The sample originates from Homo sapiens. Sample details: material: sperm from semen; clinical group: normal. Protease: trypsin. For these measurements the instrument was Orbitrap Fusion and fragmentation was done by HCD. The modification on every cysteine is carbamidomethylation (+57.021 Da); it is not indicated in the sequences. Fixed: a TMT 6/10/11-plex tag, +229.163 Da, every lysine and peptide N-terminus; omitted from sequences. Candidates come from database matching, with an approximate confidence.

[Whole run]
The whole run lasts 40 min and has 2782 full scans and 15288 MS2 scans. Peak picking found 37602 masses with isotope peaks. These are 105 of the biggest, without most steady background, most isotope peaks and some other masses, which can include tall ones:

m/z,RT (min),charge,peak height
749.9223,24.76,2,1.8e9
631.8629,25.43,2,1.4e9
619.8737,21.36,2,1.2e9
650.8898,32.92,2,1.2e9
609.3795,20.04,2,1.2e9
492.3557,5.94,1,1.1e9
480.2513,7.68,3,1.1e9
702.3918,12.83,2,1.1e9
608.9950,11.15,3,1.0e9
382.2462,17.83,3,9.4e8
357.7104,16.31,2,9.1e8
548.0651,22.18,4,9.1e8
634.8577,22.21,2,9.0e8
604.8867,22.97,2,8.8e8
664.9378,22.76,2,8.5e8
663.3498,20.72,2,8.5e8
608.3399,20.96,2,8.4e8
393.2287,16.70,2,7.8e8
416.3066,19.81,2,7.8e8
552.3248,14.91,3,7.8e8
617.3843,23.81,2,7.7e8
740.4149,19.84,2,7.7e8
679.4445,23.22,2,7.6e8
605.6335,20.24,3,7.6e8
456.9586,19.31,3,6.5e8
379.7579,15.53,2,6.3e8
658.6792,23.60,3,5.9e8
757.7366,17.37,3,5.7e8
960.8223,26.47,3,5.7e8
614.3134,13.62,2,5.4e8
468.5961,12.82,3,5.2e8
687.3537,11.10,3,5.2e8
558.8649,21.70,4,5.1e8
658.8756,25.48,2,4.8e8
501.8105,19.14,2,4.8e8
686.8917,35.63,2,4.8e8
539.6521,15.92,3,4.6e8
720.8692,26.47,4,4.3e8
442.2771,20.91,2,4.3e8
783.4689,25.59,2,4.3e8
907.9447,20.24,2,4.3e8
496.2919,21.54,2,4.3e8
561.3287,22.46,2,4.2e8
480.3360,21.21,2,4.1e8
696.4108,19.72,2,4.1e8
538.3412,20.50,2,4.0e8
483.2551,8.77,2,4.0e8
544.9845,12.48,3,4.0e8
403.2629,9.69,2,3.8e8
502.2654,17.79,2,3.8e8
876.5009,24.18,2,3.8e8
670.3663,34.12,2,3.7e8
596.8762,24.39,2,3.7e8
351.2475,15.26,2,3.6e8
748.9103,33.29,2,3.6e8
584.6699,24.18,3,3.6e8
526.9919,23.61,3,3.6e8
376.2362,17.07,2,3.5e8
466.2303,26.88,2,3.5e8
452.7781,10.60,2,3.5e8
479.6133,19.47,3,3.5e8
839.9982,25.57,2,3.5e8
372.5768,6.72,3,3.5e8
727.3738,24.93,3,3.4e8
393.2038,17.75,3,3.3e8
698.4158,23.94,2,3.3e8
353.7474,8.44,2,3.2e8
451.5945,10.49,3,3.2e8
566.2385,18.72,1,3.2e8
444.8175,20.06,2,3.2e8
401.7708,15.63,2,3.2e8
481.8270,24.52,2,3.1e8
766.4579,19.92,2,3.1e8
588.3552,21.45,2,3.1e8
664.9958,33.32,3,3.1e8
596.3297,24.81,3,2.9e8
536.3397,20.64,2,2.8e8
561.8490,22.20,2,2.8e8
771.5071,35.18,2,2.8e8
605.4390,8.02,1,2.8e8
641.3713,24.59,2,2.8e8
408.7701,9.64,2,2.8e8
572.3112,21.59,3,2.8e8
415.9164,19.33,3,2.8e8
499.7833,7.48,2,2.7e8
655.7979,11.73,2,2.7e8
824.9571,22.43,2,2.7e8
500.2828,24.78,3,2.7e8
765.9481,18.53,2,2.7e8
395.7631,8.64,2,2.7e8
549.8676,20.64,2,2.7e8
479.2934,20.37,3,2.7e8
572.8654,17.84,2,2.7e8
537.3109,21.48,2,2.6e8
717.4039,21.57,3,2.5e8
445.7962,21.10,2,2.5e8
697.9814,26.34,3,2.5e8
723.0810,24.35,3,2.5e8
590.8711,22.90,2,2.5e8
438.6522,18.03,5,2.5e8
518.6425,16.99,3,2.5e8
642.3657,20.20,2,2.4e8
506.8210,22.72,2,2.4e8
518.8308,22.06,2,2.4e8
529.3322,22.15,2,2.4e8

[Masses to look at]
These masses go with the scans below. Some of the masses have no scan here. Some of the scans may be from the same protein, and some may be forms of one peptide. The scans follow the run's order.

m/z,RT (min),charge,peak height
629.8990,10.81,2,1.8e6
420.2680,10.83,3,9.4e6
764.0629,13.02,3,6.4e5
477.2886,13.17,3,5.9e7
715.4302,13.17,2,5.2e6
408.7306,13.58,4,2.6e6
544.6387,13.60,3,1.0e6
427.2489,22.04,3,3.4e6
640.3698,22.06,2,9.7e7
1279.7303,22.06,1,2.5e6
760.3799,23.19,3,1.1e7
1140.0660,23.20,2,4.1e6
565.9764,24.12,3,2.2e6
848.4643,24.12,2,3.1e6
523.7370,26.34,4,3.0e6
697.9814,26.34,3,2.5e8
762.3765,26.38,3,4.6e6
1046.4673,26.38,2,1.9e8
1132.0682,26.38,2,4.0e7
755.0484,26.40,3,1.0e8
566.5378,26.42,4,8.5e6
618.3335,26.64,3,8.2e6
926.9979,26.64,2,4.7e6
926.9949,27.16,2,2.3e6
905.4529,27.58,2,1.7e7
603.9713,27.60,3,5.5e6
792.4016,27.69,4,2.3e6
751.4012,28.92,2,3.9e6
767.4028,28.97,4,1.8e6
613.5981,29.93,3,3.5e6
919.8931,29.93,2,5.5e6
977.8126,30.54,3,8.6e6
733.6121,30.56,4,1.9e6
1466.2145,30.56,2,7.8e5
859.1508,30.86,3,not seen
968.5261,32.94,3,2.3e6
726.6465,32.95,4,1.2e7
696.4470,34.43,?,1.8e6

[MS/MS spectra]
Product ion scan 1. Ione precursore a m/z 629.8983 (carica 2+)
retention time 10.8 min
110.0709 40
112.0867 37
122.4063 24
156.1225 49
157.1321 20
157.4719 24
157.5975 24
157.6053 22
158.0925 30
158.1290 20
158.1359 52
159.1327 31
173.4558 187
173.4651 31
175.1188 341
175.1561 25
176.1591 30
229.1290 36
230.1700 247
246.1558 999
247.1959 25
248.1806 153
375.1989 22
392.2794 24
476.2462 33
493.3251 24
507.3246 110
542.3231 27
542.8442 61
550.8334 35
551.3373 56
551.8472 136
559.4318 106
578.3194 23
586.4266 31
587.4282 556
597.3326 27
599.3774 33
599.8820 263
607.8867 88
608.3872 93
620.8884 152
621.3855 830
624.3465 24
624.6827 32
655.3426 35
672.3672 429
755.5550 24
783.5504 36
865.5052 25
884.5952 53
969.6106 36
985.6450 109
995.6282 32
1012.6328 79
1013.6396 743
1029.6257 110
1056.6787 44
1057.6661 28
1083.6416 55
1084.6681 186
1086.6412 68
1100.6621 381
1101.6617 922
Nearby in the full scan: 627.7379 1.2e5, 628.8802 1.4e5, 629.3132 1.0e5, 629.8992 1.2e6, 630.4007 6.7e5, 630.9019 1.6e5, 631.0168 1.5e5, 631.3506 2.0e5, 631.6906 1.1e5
Fragment ions: 112.0867 is imm(R-17); 158.0925 is y1-17; 175.1188 is y1; 229.1290 is y2-17; 230.1700 is cleaved tag; 246.1558 is y2; 375.1989 is y3; 476.2462 is y4; 507.3246 is b5^2; 542.8442 is b6^2; 559.4318 is a1; 587.4282 is b1; 620.8884 is precursor-18^2; 621.3855 is precursor-17^2; 655.3426 is y6-17; 672.3672 is y6; 755.5550 is a3; 783.5504 is b3; 884.5952 is b4; 985.6450 is a5; 995.6282 is b5-18; 1013.6396 is b5; 1056.6787 is a6; 1084.6681 is b6
Putative peptide: KPVTEAR [confident]

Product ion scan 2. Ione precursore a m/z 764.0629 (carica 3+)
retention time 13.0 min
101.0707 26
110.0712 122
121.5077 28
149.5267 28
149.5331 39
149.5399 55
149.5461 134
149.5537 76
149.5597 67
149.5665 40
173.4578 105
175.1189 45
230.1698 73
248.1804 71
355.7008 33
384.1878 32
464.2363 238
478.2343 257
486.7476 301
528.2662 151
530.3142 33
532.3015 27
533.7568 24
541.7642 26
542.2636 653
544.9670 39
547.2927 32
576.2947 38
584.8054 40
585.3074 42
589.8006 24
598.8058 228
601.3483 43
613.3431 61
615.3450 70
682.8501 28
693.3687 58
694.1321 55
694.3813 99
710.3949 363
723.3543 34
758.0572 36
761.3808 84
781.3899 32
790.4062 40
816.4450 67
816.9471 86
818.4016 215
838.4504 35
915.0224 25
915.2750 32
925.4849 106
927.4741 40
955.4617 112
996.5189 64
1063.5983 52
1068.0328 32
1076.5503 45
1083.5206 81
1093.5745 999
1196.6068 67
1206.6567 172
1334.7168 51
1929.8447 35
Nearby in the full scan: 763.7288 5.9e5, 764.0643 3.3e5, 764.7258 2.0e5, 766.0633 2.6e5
Fragment ions: 101.0707 is imm(Q); 110.0712 is imm(H); 175.1189 is y1; 230.1698 is cleaved tag; 355.7008 is y7^2; 384.1878 is int(PASQ); 478.2343 is b7^2; 530.3142 is b3; 542.2636 is b8^2; 547.2927 is y11^2; 589.8006 is b9-18^2; 598.8058 is b9^2; 601.3483 is b4; 613.3431 is y6; 682.8501 is b11^2; 693.3687 is y7-17; 710.3949 is y7; 758.0572 is precursor-17^3; 761.3808 is b5; 781.3899 is b13-18^2; 790.4062 is a6; 818.4016 is b6; 838.4504 is y8; 925.4849 is y9; 955.4617 is b7; 996.5189 is y10; 1076.5503 is y11-17; 1083.5206 is b8; 1093.5745 is y11; 1196.6068 is b9; 1206.6567 is y12; 1334.7168 is y13
Putative peptide: ATQACGHQLPASQPPAAQAR as its M+1 isotope [confident]

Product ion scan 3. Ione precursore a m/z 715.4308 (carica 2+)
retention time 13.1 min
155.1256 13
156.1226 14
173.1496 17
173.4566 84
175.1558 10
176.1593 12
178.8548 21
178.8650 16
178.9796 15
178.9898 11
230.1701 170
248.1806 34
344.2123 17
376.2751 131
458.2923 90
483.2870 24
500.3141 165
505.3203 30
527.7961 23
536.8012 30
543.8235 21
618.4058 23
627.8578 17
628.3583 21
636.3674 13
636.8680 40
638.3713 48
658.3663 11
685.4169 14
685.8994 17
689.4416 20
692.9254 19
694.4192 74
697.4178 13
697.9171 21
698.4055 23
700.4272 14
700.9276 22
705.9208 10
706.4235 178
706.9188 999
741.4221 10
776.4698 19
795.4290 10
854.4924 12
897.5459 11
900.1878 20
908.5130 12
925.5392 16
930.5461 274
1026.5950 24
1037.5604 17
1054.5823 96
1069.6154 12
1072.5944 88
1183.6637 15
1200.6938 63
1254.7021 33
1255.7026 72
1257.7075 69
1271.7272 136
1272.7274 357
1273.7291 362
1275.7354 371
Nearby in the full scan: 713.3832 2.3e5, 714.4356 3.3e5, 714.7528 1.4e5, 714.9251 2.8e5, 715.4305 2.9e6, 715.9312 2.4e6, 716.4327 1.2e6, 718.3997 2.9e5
Fragment ions: 230.1701 is cleaved tag; 344.2123 is b1; 376.2751 is y1; 483.2870 is b2-17; 500.3141 is b2; 505.3203 is y2; 527.7961 is b8^2; 543.8235 is y8^2; 618.4058 is y3; 689.4416 is y4; 706.4235 is precursor-18^2; 706.9188 is precursor-17^2; 741.4221 is b5; 776.4698 is y5; 795.4290 is b6-17; 897.5459 is a7; 908.5130 is b7-17; 925.5392 is b7; 930.5461 is y7; 1026.5950 is a8; 1037.5604 is b8-17; 1054.5823 is b8; 1069.6154 is y8-17
Putative peptide: NRPGSALEK [confident]

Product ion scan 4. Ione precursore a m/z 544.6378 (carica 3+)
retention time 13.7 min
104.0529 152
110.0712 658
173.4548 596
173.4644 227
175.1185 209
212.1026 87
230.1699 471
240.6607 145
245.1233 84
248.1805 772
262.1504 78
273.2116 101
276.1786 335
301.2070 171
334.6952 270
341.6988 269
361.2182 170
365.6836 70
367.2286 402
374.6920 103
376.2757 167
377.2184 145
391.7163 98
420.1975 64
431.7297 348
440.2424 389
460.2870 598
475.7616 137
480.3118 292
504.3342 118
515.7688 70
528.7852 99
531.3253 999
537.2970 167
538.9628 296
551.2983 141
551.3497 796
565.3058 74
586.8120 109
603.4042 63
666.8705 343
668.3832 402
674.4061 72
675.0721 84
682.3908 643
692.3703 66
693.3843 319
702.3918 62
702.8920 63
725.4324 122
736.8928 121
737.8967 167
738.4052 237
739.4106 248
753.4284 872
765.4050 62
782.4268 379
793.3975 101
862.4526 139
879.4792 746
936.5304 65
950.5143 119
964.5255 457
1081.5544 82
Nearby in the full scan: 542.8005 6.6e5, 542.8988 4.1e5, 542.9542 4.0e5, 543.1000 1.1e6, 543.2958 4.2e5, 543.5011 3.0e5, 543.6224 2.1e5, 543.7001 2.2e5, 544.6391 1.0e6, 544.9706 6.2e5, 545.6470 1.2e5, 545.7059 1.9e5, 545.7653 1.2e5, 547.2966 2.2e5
Fragment ions: 104.0529 is imm(M); 110.0712 is imm(H); 175.1185 is y1; 212.1026 is int(PN); 230.1699 is cleaved tag; 240.6607 is b2^2; 245.1233 is y2-17; 262.1504 is y2; 276.1786 is b3^2; 334.6952 is y6^2; 341.6988 is b4^2; 361.2182 is y3; 367.2286 is b1; 377.2184 is b5^2; 391.7163 is y7^2; 420.1975 is int(APNH); 431.7297 is y8-17^2; 440.2424 is y8^2; 460.2870 is y4; 475.7616 is y9^2; 480.3118 is b2; 531.3253 is y5; 538.9628 is precursor-17^3; 551.2983 is b8^2; 551.3497 is b3; 586.8120 is b9^2; 668.3832 is y6; 682.3908 is b4; 725.4324 is a5; 753.4284 is b5; 765.4050 is y7-17; 782.4268 is y7; 862.4526 is y8-17; 879.4792 is y8; 936.5304 is a7; 950.5143 is y9; 964.5255 is b7; 1081.5544 is y10
Putative peptide: HLAMAPNHAVVSR [confident]

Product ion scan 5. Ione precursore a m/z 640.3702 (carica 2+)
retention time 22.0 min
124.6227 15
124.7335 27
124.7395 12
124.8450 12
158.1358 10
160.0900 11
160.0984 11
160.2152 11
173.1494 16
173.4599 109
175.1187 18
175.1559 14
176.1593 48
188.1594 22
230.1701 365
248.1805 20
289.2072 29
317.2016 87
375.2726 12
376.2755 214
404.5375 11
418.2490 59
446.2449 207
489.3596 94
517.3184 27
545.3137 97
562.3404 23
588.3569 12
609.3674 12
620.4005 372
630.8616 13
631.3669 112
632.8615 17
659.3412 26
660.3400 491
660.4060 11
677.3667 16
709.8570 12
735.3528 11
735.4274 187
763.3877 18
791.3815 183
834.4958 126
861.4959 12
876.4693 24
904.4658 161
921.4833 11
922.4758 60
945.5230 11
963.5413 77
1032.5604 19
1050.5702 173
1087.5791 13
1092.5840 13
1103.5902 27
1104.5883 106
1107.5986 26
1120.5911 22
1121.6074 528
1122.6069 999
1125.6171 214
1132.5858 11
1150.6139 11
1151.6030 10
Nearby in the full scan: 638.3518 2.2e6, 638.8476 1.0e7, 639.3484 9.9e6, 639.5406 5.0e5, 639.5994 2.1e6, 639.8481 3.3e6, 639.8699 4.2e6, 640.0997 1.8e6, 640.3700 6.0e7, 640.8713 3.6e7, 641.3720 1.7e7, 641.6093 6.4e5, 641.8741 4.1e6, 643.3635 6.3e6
Fragment ions: 230.1701 is cleaved tag; 289.2072 is a1; 317.2016 is b1; 376.2755 is y1; 418.2490 is a2; 446.2449 is b2; 489.3596 is y2; 517.3184 is a3; 545.3137 is b3; 620.4005 is y3; 631.3669 is precursor-18^2; 660.3400 is b4; 735.4274 is y4; 763.3877 is a5; 791.3815 is b5; 834.4958 is y5; 876.4693 is a6; 904.4658 is b6; 945.5230 is y6-18; 963.5413 is y6
Putative peptide: SEVDMLK [confident]

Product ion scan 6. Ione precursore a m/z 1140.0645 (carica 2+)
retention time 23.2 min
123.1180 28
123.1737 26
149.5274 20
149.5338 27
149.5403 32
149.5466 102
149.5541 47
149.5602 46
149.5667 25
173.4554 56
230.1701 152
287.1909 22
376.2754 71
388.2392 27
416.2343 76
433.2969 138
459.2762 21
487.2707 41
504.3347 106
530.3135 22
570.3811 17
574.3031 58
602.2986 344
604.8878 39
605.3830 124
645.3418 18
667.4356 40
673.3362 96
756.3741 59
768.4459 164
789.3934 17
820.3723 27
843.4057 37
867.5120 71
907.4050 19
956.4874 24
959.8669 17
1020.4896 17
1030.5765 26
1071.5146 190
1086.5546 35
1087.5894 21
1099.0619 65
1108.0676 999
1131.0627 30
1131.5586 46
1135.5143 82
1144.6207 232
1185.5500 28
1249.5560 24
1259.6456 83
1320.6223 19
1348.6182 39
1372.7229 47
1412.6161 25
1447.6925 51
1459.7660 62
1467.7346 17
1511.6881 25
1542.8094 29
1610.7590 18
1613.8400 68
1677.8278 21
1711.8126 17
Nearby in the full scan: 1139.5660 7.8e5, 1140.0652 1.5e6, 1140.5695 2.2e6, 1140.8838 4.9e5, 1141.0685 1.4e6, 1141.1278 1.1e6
Fragment ions: 230.1701 is cleaved tag; 287.1909 is b1; 376.2754 is y1; 388.2392 is a2; 416.2343 is b2; 433.2969 is y2; 459.2762 is a3; 487.2707 is b3; 504.3347 is y3; 574.3031 is a4; 602.2986 is b4; 605.3830 is y4; 645.3418 is a5; 673.3362 is b5; 756.3741 is b6-64; 768.4459 is y5; 820.3723 is b6; 843.4057 is b7-64; 867.5120 is y6; 907.4050 is b7; 956.4874 is b8-64; 1020.4896 is b8; 1030.5765 is y7; 1071.5146 is b9-64; 1087.5894 is y8; 1108.0676 is precursor-64^2; 1131.0627 is precursor-18^2; 1131.5586 is precursor-17^2; 1135.5143 is b9; 1144.6207 is y9; 1249.5560 is b11; 1259.6456 is y10; 1348.6182 is b12-64; 1372.7229 is y11; 1412.6161 is b12; 1447.6925 is b13-64; 1459.7660 is y12; 1511.6881 is b13; 1542.8094 is y13-64; 1610.7590 is b14-64; 1613.8400 is y14-64; 1677.8278 is y14
Putative peptide: GEADAM(ox)SLDGGYVYTAGK [confident]

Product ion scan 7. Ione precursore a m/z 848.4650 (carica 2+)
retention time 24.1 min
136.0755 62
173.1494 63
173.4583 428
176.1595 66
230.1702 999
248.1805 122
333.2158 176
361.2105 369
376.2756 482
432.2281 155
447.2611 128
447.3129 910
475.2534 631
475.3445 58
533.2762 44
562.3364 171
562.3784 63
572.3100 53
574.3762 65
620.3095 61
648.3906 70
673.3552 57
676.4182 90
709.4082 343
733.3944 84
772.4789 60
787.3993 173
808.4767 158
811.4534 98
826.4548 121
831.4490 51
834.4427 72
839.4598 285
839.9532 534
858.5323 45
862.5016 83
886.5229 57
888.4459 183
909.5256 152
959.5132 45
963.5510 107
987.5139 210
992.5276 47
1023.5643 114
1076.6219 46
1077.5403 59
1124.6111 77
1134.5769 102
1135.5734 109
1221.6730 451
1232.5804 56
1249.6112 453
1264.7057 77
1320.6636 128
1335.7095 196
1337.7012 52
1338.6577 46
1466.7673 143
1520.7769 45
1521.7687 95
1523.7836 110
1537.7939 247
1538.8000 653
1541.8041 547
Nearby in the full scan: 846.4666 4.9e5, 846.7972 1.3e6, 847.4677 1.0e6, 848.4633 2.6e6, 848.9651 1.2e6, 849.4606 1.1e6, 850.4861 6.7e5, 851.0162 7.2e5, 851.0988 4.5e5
Fragment ions: 230.1702 is cleaved tag; 376.2756 is y1; 432.2281 is b2; 475.3445 is y2; 533.2762 is b3; 562.3784 is y3; 620.3095 is b4; 676.4182 is y4; 733.3944 is b5; 834.4427 is b6; 839.4598 is precursor-18^2; 839.9532 is precursor-17^2; 862.5016 is y5; 963.5510 is y6; 1076.6219 is y7; 1134.5769 is b8; 1135.5734 is b8 iso1; 1264.7057 is y9; 1320.6636 is b10
Putative peptide: SDTSLTWNSVK [fairly confident]

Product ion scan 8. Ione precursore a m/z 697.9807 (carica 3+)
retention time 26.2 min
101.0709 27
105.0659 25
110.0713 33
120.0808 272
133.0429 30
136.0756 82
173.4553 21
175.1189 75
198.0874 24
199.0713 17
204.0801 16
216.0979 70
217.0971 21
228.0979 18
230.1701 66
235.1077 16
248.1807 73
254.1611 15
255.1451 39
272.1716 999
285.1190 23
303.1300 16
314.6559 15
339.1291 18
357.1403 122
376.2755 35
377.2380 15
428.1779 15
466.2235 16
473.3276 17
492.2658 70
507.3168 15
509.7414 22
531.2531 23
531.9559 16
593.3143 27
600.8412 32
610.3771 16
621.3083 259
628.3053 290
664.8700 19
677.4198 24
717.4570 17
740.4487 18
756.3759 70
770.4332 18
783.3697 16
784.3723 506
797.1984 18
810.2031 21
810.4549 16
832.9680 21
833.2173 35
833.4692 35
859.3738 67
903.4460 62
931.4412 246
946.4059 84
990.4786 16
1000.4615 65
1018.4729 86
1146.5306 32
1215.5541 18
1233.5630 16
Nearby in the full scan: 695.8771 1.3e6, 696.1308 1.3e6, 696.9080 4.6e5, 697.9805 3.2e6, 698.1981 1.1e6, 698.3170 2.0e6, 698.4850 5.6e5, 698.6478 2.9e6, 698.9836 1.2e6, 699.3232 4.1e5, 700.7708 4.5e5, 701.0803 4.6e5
Fragment ions: 101.0709 is imm(Q); 120.0808 is imm(F); 133.0429 is imm(C(cam)); 136.0756 is imm(Y); 175.1189 is y1; 198.0874 is int(SQ-18); 216.0979 is int(SQ); 217.0971 is int(FS-18); 230.1701 is cleaved tag; 235.1077 is int(FS); 254.1611 is y2-18; 255.1451 is y2-17; 272.1716 is y2; 285.1190 is int(SQS-18); 303.1300 is int(SQS); 314.6559 is y6^2; 357.1403 is int(PGSD); 377.2380 is b1; 492.2658 is b2; 531.2531 is y5; 593.3143 is a3; 621.3083 is b3; 628.3053 is y6; 756.3759 is a4; 784.3723 is b4; 859.3738 is y8; 903.4460 is a5; 931.4412 is b5; 946.4059 is y9; 990.4786 is a6; 1000.4615 is b6-18; 1018.4729 is b6; 1146.5306 is b7; 1215.5541 is b8-18; 1233.5630 is b8
Putative peptide: FDEYFSQSCAPGSDPR [confident]

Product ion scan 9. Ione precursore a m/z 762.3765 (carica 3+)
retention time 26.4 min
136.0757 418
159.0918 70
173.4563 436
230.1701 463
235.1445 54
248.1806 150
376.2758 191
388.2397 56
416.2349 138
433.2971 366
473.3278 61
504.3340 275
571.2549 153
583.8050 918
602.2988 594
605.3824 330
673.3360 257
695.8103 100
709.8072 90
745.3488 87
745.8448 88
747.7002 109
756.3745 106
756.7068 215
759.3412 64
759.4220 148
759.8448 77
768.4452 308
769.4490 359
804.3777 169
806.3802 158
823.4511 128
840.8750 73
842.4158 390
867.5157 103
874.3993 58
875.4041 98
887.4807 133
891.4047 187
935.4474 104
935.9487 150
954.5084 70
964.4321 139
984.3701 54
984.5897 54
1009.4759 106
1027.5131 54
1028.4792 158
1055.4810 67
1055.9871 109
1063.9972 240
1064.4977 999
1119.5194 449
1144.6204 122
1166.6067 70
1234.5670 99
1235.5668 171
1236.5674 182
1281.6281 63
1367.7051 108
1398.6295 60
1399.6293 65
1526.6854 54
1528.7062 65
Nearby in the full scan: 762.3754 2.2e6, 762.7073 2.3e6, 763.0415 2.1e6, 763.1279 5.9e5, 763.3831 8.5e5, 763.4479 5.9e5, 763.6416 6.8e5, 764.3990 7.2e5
Fragment ions: none
Putative peptide: no peptide assigned

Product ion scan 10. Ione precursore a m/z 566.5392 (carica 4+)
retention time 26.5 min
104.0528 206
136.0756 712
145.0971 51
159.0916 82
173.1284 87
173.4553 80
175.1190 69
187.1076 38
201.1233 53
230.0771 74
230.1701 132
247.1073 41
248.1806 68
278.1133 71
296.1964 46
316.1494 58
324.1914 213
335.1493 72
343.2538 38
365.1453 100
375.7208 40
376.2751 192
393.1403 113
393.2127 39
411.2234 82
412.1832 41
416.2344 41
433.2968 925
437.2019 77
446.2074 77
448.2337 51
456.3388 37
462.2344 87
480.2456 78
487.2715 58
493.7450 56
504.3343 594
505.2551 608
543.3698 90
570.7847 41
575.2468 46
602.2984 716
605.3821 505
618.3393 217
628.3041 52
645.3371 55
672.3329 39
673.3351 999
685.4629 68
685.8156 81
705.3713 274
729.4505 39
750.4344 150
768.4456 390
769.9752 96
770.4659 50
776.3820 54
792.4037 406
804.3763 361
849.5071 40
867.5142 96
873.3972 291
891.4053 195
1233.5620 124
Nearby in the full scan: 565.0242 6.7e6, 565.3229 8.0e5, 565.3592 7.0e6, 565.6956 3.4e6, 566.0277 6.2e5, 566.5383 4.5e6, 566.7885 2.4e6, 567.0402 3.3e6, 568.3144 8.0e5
Compared with scan 6, this peptide measures about 15.99 Da lighter. Shared peaks include that scan's b4, b5, y1, y2, y3, y4, y5 and y6. Shifted by that mass: that scan's b6 to 804.3763, b7 to 891.4053, b11 to 1233.5620.
Fragment ions: 104.0528 is imm(M); 136.0756 is imm(Y); 173.1284 is int(SL-28); 201.1233 is int(SL); 230.0771 is int(DGG); 230.1701 is cleaved tag; 278.1133 is int(GGY); 316.1494 is int(SLD); 375.7208 is y5-18^2; 376.2751 is y1; 393.1403 is int(DGGY); 416.2344 is b2; 433.2968 is y2; 487.2715 is b3; 504.3343 is y3; 602.2984 is b4; 605.3821 is y4; 645.3371 is a5; 673.3351 is b5; 750.4344 is y5-18; 768.4456 is y5; 776.3820 is a6; 804.3763 is b6; 849.5071 is y6-18; 867.5142 is y6; 873.3972 is b7-18; 891.4053 is b7; 1233.5620 is b11
Putative peptide: GEADAMSLDGGYVYTAGK [confident]

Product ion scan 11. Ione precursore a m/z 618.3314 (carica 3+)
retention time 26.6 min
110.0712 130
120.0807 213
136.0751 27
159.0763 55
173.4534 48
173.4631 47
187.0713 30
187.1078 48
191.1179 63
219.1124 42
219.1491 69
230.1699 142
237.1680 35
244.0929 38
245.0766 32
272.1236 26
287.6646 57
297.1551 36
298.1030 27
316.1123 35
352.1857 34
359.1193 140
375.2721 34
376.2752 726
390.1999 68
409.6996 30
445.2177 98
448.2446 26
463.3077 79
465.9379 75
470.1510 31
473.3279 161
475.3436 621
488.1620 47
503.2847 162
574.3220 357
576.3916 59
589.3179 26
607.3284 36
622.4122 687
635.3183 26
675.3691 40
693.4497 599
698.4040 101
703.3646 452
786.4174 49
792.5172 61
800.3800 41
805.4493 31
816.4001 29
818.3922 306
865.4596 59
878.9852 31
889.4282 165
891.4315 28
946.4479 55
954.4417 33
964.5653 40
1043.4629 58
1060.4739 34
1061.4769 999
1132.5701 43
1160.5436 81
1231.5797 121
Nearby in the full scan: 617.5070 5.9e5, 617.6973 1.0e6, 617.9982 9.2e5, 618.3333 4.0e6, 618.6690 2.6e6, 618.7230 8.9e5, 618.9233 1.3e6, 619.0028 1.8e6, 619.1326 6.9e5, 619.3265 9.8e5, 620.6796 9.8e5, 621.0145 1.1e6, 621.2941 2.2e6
Fragment ions: 120.0807 is imm(F); 159.0763 is int(N(deam)A-28); 187.0713 is int(N(deam)A); 191.1179 is int(AF-28); 219.1124 is int(AF); 230.1699 is cleaved tag; 244.0929 is int(N(deam)AG); 245.0766 is int(EN(deam)); 272.1236 is int(GDV); 298.1030 is int(AEN(deam)-18); 316.1123 is int(AEN(deam)); 359.1193 is int(N(deam)AGD); 376.2752 is y1; 390.1999 is b1; 475.3436 is y2; 503.2847 is b2; 574.3220 is b3; 622.4122 is y3; 675.3691 is a4; 693.4497 is y4; 703.3646 is b4; 792.5172 is y5; 800.3800 is b5-18; 818.3922 is b5; 889.4282 is b6; 946.4479 is b7; 964.5653 is y7; 1043.4629 is b8-18; 1061.4769 is b8; 1160.5436 is b9; 1231.5797 is b10
Putative peptide: CLAEN(deam)AGDVAFVK [confident]

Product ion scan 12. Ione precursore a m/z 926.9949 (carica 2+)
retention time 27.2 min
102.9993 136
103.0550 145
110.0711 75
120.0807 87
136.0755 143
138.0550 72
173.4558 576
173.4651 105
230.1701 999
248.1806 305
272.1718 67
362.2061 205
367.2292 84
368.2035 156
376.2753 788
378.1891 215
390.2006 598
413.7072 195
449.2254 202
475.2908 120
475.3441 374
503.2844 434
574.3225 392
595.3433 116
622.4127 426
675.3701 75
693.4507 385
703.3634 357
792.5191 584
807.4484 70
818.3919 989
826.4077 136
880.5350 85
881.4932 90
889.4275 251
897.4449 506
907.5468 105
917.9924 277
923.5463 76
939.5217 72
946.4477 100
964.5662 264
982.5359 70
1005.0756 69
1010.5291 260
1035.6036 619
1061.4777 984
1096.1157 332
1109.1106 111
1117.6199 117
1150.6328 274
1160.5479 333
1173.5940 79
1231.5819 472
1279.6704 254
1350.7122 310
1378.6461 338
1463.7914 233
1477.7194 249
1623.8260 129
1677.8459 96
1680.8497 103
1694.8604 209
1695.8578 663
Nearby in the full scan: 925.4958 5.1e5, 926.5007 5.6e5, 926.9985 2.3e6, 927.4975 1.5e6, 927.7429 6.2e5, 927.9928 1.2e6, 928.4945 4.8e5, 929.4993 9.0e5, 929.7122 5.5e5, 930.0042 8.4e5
The same neutral mass as scan 11, in a different charge state. The peaks in common include that scan's b9, b10, y1, y2, y3, y4, y5 and y7.
Fragment ions: 120.0807 is imm(F); 230.1701 is cleaved tag; 362.2061 is a1; 376.2753 is y1; 390.2006 is b1; 475.2908 is a2; 475.3441 is y2; 503.2844 is b2; 574.3225 is b3; 622.4127 is y3; 675.3701 is a4; 693.4507 is y4; 703.3634 is b4; 792.5191 is y5; 818.3919 is b5; 889.4275 is b6; 907.5468 is y6; 917.9924 is precursor-18^2; 946.4477 is b7; 964.5662 is y7; 1035.6036 is y8; 1061.4777 is b8; 1150.6328 is y9; 1160.5479 is b9; 1231.5819 is b10; 1279.6704 is y10; 1350.7122 is y11; 1378.6461 is b11; 1463.7914 is y12; 1477.7194 is b12
Putative peptide: CLAEN(deam)AGDVAFVK [confident]

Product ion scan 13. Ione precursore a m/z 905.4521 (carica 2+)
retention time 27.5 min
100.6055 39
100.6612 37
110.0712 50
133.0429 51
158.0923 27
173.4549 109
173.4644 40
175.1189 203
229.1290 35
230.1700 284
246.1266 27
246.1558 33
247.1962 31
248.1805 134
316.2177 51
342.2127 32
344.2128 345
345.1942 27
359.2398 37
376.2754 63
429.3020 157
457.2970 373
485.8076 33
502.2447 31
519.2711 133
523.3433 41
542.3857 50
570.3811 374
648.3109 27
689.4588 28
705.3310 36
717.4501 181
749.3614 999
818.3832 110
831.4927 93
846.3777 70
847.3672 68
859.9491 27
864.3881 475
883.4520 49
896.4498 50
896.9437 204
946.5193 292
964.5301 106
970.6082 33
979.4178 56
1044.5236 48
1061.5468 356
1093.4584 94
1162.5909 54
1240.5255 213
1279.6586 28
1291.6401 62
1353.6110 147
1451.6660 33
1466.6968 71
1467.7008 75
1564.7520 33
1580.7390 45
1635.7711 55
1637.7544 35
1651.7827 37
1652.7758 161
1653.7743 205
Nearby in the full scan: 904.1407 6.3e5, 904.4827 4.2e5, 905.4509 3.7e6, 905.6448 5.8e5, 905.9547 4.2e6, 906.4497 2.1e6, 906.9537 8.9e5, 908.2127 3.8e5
Fragment ions: 133.0429 is imm(C(cam)); 158.0923 is y1-17; 175.1189 is y1; 229.1290 is y2-17; 230.1700 is cleaved tag; 246.1558 is y2; 316.2177 is a1; 342.2127 is y3-17; 344.2128 is b1; 359.2398 is y3; 429.3020 is a2; 457.2970 is b2; 502.2447 is y4-17; 519.2711 is y4; 542.3857 is a3; 570.3811 is b3; 648.3109 is y5; 689.4588 is a4; 717.4501 is b4; 749.3614 is y6; 831.4927 is b5; 846.3777 is y7-18; 847.3672 is y7-17; 864.3881 is y7; 896.4498 is precursor-18^2; 896.9437 is precursor-17^2; 946.5193 is b6; 979.4178 is y8; 1044.5236 is b7-17; 1061.5468 is b7; 1093.4584 is y9; 1162.5909 is b8; 1240.5255 is y10; 1291.6401 is b9; 1353.6110 is y11; 1451.6660 is b10; 1466.6968 is y12; 1467.7008 is y12 iso1; 1564.7520 is b11
Putative peptide: NLLFNDN(deam)TECLAR [confident]

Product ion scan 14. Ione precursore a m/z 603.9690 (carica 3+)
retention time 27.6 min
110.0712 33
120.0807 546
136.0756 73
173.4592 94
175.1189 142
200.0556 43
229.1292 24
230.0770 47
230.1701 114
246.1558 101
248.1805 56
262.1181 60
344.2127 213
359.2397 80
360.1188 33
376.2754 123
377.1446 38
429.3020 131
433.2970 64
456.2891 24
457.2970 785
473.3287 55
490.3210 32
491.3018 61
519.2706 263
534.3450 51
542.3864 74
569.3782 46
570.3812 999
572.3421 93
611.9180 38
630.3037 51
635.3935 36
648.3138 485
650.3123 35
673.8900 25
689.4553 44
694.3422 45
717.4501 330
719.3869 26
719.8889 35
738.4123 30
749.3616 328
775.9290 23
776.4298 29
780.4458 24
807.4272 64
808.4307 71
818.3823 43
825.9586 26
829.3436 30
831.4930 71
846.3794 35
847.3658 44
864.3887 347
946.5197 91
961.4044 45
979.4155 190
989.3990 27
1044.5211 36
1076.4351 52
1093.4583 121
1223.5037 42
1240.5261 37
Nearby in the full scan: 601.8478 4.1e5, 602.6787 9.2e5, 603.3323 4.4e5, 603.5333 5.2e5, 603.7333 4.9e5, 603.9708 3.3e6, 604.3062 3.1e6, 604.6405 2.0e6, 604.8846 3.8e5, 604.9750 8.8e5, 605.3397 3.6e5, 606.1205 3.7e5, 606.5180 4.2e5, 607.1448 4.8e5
Same neutral mass as scan 13, in a different charge state and at about the same time. Shared peaks include scan 13's y3, y4, y5, y6, y7, y8, y9 and y10.
Fragment ions: 120.0807 is imm(F); 175.1189 is y1; 229.1292 is y2-17; 230.0770 is int(ND); 230.1701 is cleaved tag; 246.1558 is y2; 262.1181 is int(FN); 344.2127 is b1; 359.2397 is y3; 377.1446 is int(FND); 429.3020 is a2; 457.2970 is b2; 519.2706 is y4; 542.3864 is a3; 570.3812 is b3; 630.3037 is y5-18; 648.3138 is y5; 689.4553 is a4; 717.4501 is b4; 749.3616 is y6; 831.4930 is b5; 846.3794 is y7-18; 847.3658 is y7-17; 864.3887 is y7; 946.5197 is b6; 961.4044 is y8-18; 979.4155 is y8; 1044.5211 is b7-17; 1076.4351 is y9-17; 1093.4583 is y9; 1223.5037 is y10-17; 1240.5261 is y10
Putative peptide: NLLFNDN(deam)TECLAR [confident]

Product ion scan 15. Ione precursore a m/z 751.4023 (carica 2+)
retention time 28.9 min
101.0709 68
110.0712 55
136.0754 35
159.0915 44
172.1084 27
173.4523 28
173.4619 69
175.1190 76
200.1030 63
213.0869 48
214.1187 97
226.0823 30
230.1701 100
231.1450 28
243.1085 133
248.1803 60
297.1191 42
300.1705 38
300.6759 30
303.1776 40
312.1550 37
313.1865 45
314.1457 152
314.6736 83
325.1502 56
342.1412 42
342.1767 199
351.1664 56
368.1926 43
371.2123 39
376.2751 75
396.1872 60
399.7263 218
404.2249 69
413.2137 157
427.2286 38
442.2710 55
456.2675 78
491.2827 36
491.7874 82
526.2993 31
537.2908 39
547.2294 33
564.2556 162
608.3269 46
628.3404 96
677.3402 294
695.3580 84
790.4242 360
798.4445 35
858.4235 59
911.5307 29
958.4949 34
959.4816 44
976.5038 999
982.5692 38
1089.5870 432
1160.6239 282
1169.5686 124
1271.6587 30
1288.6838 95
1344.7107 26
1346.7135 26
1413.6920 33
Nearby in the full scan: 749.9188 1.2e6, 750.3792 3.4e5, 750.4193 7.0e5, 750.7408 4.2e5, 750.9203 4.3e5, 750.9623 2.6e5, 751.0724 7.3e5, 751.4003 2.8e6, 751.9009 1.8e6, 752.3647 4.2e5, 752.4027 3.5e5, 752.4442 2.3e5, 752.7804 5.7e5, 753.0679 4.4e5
Fragment ions: none
Putative peptide: unidentified

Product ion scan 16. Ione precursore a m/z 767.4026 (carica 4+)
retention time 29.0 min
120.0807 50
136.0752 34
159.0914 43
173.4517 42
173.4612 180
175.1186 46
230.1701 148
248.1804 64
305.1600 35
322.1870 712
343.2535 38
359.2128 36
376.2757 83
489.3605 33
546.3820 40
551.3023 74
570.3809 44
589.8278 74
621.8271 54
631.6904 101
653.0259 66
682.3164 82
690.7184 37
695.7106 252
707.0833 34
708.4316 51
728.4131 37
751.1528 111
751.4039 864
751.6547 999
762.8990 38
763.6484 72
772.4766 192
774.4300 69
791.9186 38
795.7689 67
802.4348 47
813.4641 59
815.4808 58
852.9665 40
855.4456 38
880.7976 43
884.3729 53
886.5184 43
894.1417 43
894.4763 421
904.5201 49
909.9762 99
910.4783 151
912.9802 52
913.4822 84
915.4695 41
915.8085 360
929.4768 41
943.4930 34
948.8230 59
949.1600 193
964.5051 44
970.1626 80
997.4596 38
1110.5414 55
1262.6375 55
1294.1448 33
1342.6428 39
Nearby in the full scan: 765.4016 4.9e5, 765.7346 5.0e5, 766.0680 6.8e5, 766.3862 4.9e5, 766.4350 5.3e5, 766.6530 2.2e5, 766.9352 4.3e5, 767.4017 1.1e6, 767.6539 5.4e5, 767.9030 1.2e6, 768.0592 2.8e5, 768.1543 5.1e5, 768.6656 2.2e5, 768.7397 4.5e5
Fragment ions: 120.0807 is imm(F); 136.0752 is imm(Y); 175.1186 is y1; 230.1701 is cleaved tag; 305.1600 is y2-17; 322.1870 is y2; 359.2128 is b1; 621.8271 is b6^2; 653.0259 is b10^3; 682.3164 is y6; 690.7184 is b11^3; 728.4131 is b12^3; 751.4039 is precursor-64^4; 751.6547 is precursor-64^4 iso1; 762.8990 is precursor-18^4; 791.9186 is y12^2; 795.7689 is b14^3; 884.3729 is y8; 912.9802 is y14^2; 913.4822 is y14^2 iso1; 915.8085 is b18^3; 997.4596 is y9; 1110.5414 is y10
Putative peptide: EM(ox)YKTDLEKDIISDTSGDFR [fairly confident]

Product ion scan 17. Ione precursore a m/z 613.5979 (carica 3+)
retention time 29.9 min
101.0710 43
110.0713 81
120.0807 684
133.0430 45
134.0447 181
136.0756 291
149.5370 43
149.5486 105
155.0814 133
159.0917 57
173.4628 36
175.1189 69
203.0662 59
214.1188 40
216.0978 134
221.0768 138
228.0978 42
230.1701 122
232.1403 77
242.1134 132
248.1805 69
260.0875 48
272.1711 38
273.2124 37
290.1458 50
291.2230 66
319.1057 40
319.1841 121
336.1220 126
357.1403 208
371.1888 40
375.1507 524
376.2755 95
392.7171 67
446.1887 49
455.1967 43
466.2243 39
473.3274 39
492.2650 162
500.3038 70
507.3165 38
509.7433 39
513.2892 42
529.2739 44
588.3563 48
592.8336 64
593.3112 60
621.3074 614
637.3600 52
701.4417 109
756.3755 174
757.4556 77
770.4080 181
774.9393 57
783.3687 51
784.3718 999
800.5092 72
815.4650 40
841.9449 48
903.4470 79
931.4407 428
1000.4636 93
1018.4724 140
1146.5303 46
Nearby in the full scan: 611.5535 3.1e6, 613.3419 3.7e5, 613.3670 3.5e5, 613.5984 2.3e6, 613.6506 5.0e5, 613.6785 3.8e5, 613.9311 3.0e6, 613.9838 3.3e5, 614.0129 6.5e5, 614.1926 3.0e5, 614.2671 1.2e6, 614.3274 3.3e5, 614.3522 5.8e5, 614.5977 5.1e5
Against scan 8, the neutral mass is about 253.15 Da lighter. The peaks in common include scan 8's b2, b3, b4, b5, b6 and b7. Moved by the same mass: that scan's y6 to 375.1507 (y4 here).
Fragment ions: 101.0710 is imm(Q); 120.0807 is imm(F); 133.0430 is imm(C(cam)); 134.0447 is y1; 136.0756 is imm(Y); 155.0814 is int(PG); 203.0662 is y2-18; 216.0978 is int(SQ); 221.0768 is y2; 230.1701 is cleaved tag; 242.1134 is int(PGS); 260.0875 is y3-18; 319.1057 is int(SCA); 357.1403 is y4-18; 375.1507 is y4; 446.1887 is y5; 492.2650 is b2; 593.3112 is a3; 621.3074 is b3; 756.3755 is a4; 784.3718 is b4; 903.4470 is a5; 931.4407 is b5; 1000.4636 is b6-18; 1018.4724 is b6; 1146.5303 is b7
Putative peptide: FDEYFSQSCAPGSD [confident]

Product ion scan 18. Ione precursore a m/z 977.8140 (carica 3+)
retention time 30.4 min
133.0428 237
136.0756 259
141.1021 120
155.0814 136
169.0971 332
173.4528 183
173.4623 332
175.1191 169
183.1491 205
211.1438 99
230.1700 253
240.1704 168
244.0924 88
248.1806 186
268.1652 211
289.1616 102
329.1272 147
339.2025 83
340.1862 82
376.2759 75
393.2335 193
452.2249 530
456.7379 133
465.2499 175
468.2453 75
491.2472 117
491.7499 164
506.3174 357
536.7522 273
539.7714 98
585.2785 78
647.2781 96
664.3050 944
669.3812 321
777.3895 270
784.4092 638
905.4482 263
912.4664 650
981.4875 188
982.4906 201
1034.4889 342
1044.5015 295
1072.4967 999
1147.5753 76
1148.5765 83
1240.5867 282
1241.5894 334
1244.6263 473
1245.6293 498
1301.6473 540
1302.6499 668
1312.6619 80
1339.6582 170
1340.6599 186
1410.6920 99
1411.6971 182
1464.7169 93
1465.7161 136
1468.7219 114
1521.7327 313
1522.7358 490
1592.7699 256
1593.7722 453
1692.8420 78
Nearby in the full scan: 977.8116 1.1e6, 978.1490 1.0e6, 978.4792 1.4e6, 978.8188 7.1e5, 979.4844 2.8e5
Fragment ions: 133.0428 is imm(C(cam)); 136.0756 is imm(Y); 141.1021 is int(PA-28); 155.0814 is int(GP); 169.0971 is int(PA); 175.1191 is y1; 183.1491 is int(PI-28); 211.1438 is int(PI); 230.1700 is cleaved tag; 244.0924 is int(DQ); 268.1652 is int(PAV); 289.1616 is y2; 329.1272 is int(CPA); 339.2025 is int(QLP); 340.1862 is int(PIE); 393.2335 is b1; 452.2249 is y3; 468.2453 is int(PIEQ); 506.3174 is b2; 647.2781 is y5-17; 664.3050 is y5; 669.3812 is b3; 777.3895 is y6; 784.4092 is b4; 905.4482 is y7; 912.4664 is b5; 1034.4889 is y8; 1044.5015 is a6; 1072.4967 is b6; 1147.5753 is y9; 1148.5765 is y9 iso1; 1240.5867 is b8; 1241.5894 is b8 iso1; 1244.6263 is y10; 1245.6293 is y10 iso1; 1301.6473 is y11; 1302.6499 is y11 iso1; 1339.6582 is b9; 1340.6599 is b9 iso1; 1410.6920 is b10; 1464.7169 is y12; 1465.7161 is y12 iso1; 1521.7327 is y13; 1522.7358 is y13 iso1; 1592.7699 is y14; 1593.7722 is y14 iso1
Putative peptide: YIYDQCPAVAGYGPIEQLPDYNR [confident]

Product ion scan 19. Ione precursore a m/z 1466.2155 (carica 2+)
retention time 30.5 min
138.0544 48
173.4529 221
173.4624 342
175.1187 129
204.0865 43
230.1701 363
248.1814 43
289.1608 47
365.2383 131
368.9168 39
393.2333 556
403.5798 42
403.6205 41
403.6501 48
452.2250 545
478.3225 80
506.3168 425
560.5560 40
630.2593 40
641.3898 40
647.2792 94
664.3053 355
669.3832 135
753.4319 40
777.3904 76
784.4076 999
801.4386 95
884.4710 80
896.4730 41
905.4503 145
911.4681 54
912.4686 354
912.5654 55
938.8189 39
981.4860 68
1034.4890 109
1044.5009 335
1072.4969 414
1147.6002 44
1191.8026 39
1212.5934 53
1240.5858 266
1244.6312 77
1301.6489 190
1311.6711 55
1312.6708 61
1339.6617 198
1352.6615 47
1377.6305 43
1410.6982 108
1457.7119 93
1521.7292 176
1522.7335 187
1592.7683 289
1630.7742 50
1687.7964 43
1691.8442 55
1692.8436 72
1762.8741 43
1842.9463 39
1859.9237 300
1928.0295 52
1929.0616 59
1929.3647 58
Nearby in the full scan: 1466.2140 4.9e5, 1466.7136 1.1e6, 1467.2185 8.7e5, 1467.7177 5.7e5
The same neutral mass as scan 18, in a different charge state and at about the same time. Recurring here: that scan's y5, y6, y7, y8, y10, y11, y13 and y14.
Fragment ions: 175.1187 is y1; 230.1701 is cleaved tag; 289.1608 is y2; 365.2383 is a1; 393.2333 is b1; 452.2250 is y3; 478.3225 is a2; 506.3168 is b2; 641.3898 is a3; 647.2792 is y5-17; 664.3053 is y5; 669.3832 is b3; 777.3904 is y6; 784.4076 is b4; 884.4710 is a5; 905.4503 is y7; 912.4686 is b5; 1034.4890 is y8; 1044.5009 is a6; 1072.4969 is b6; 1212.5934 is a8; 1240.5858 is b8; 1244.6312 is y10; 1301.6489 is y11; 1339.6617 is b9; 1410.6982 is b10; 1457.7119 is precursor-17^2; 1521.7292 is y13; 1522.7335 is y13 iso1; 1592.7683 is y14; 1630.7742 is b12; 1687.7964 is b13; 1691.8442 is y15; 1692.8436 is y15 iso1; 1762.8741 is y16; 1859.9237 is y17
Putative peptide: YIYDQCPAVAGYGPIEQLPDYNR [confident]

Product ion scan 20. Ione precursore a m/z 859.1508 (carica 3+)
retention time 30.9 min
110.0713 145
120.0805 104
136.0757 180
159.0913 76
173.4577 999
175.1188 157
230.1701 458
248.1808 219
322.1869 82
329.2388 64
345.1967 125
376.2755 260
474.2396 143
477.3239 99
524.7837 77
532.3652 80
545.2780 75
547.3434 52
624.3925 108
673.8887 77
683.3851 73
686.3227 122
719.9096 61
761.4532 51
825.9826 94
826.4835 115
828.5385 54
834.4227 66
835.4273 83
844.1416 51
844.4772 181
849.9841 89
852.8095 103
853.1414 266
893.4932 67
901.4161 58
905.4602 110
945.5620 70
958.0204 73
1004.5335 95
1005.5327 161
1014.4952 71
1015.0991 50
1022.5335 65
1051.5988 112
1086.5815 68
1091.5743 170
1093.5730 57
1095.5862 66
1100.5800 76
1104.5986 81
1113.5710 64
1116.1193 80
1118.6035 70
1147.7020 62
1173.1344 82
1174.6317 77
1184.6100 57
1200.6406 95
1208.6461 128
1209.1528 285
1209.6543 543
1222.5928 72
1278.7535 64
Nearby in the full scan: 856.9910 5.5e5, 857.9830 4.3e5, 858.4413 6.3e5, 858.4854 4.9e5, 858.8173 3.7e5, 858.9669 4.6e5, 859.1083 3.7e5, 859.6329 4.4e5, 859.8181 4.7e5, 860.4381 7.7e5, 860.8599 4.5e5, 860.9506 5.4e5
Fragment ions: 230.1701 is cleaved tag; 345.1967 is b1; 376.2755 is y1; 474.2396 is b2; 532.3652 is y3; 686.3227 is b4; 853.1414 is precursor-18^3; 893.4932 is b12^2; 901.4161 is b6; 945.5620 is y13^2; 958.0204 is b13^2; 1014.4952 is b7; 1022.5335 is b14^2; 1051.5988 is y15^2; 1091.5743 is b16-18^2; 1100.5800 is b16^2; 1113.5710 is b8; 1116.1193 is y16^2; 1147.7020 is y6; 1184.6100 is b9; 1278.7535 is y7
Putative peptide: DEPDTNLVALMKEEGVK [confident]

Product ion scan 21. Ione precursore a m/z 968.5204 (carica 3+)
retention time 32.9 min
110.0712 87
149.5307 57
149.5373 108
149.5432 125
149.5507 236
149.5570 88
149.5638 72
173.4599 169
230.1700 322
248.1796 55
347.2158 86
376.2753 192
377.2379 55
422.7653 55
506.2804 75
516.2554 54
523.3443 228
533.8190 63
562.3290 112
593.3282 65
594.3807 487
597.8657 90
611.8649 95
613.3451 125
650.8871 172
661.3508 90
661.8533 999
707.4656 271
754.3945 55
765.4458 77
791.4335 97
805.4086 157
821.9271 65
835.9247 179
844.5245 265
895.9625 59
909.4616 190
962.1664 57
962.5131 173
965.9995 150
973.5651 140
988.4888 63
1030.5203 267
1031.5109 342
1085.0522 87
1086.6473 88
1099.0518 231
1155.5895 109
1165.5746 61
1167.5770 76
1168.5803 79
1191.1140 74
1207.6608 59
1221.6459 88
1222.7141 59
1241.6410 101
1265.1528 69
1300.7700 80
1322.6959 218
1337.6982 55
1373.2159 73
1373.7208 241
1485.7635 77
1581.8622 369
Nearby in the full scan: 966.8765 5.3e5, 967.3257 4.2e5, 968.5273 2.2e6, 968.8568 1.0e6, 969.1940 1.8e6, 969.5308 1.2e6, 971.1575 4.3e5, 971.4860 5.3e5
Fragment ions: 110.0712 is imm(H); 230.1700 is cleaved tag; 376.2753 is y1; 377.2379 is b1; 422.7653 is y5^2; 506.2804 is b2; 523.3443 is y2; 594.3807 is y3; 661.8533 is b7^2; 707.4656 is y4; 754.3945 is b10^2; 791.4335 is y12^2; 835.9247 is b11^2; 844.5245 is y5; 909.4616 is b12^2; 962.5131 is precursor-18^3; 965.9995 is b13^2; 973.5651 is y6; 1030.5203 is b14^2; 1086.6473 is y7; 1099.0518 is b15^2; 1155.5895 is b16^2; 1191.1140 is b17^2; 1207.6608 is b6; 1322.6959 is b7; 1581.8622 is y12
Putative peptide: FETEKNN(deam)GAGYFLEHLAFK [confident]

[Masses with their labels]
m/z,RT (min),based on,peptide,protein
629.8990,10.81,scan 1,KPVTEAR,LTF
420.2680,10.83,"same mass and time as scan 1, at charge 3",KPVTEAR,LTF
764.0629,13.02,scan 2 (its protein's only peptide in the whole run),ATQACGHQLPASQPPAAQAR as its M+1 isotope,PRR30 (rests on one peptide)
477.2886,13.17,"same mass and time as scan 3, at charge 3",NRPGSALEK,UQCRC1
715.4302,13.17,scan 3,NRPGSALEK,UQCRC1
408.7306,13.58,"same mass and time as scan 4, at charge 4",HLAMAPNHAVVSR,LTF
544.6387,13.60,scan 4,HLAMAPNHAVVSR,LTF
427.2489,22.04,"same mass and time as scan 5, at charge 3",SEVDMLK,ANXA2 (or a close relative)
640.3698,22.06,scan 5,SEVDMLK,ANXA2 (or a close relative)
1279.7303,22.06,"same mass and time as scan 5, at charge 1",SEVDMLK,ANXA2 (or a close relative)
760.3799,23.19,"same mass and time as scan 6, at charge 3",GEADAM(ox)SLDGGYVYTAGK,LTF
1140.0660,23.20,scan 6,GEADAM(ox)SLDGGYVYTAGK,LTF
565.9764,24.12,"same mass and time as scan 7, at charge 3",SDTSLTWNSVK,LTF
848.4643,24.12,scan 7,SDTSLTWNSVK,LTF
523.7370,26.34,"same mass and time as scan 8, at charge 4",FDEYFSQSCAPGSDPR,LTF
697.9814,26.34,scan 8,FDEYFSQSCAPGSDPR,LTF
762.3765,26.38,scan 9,no label,-
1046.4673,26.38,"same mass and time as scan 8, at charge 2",FDEYFSQSCAPGSDPR,LTF
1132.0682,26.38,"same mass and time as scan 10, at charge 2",GEADAMSLDGGYVYTAGK,LTF
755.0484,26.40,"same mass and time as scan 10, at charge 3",GEADAMSLDGGYVYTAGK,LTF
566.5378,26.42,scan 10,GEADAMSLDGGYVYTAGK,LTF
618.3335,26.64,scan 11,CLAEN(deam)AGDVAFVK,LTF
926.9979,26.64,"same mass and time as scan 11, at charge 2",CLAEN(deam)AGDVAFVK,LTF
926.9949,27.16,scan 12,CLAEN(deam)AGDVAFVK,LTF
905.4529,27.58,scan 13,NLLFNDN(deam)TECLAR,LTF
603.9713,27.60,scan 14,NLLFNDN(deam)TECLAR,LTF
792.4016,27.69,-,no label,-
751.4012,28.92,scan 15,no label,-
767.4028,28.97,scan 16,EM(ox)YKTDLEKDIISDTSGDFR,ANXA2 (or a close relative)
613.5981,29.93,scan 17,FDEYFSQSCAPGSD,LTF
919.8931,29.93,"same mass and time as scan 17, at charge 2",FDEYFSQSCAPGSD,LTF
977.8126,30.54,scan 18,YIYDQCPAVAGYGPIEQLPDYNR,UQCRC1
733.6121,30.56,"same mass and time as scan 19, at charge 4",YIYDQCPAVAGYGPIEQLPDYNR,UQCRC1
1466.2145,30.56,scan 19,YIYDQCPAVAGYGPIEQLPDYNR,UQCRC1
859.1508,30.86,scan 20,DEPDTNLVALMKEEGVK,AHSA1
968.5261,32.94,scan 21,FETEKNN(deam)GAGYFLEHLAFK,UQCRC1
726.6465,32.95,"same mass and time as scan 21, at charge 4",FETEKNN(deam)GAGYFLEHLAFK,UQCRC1
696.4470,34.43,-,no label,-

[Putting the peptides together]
- Scans 1, 4, 6, 7, 8, 10, 11, 12, 13, 14 and 17: 8 peptides of Lactotransferrin (LTF, P02788). These scans cover residues 406-423, 463-473, 504-519, 553-565, 600-606, 609-621 and 659-671 of its 710 residues.
- Scans 3, 18, 19 and 21: 3 peptides of Cytochrome b-c1 complex subunit 1, mitochondrial (UQCRC1, P31930). These scans cover residues 81-99, 103-111 and 448-470 of its 480 residues.
- Scans 5 and 16: 2 peptides of Annexin A2 (ANXA2, P07355). These scans cover residues 149-168 and 296-302 of its 339 residues. Each could also come from a close relative.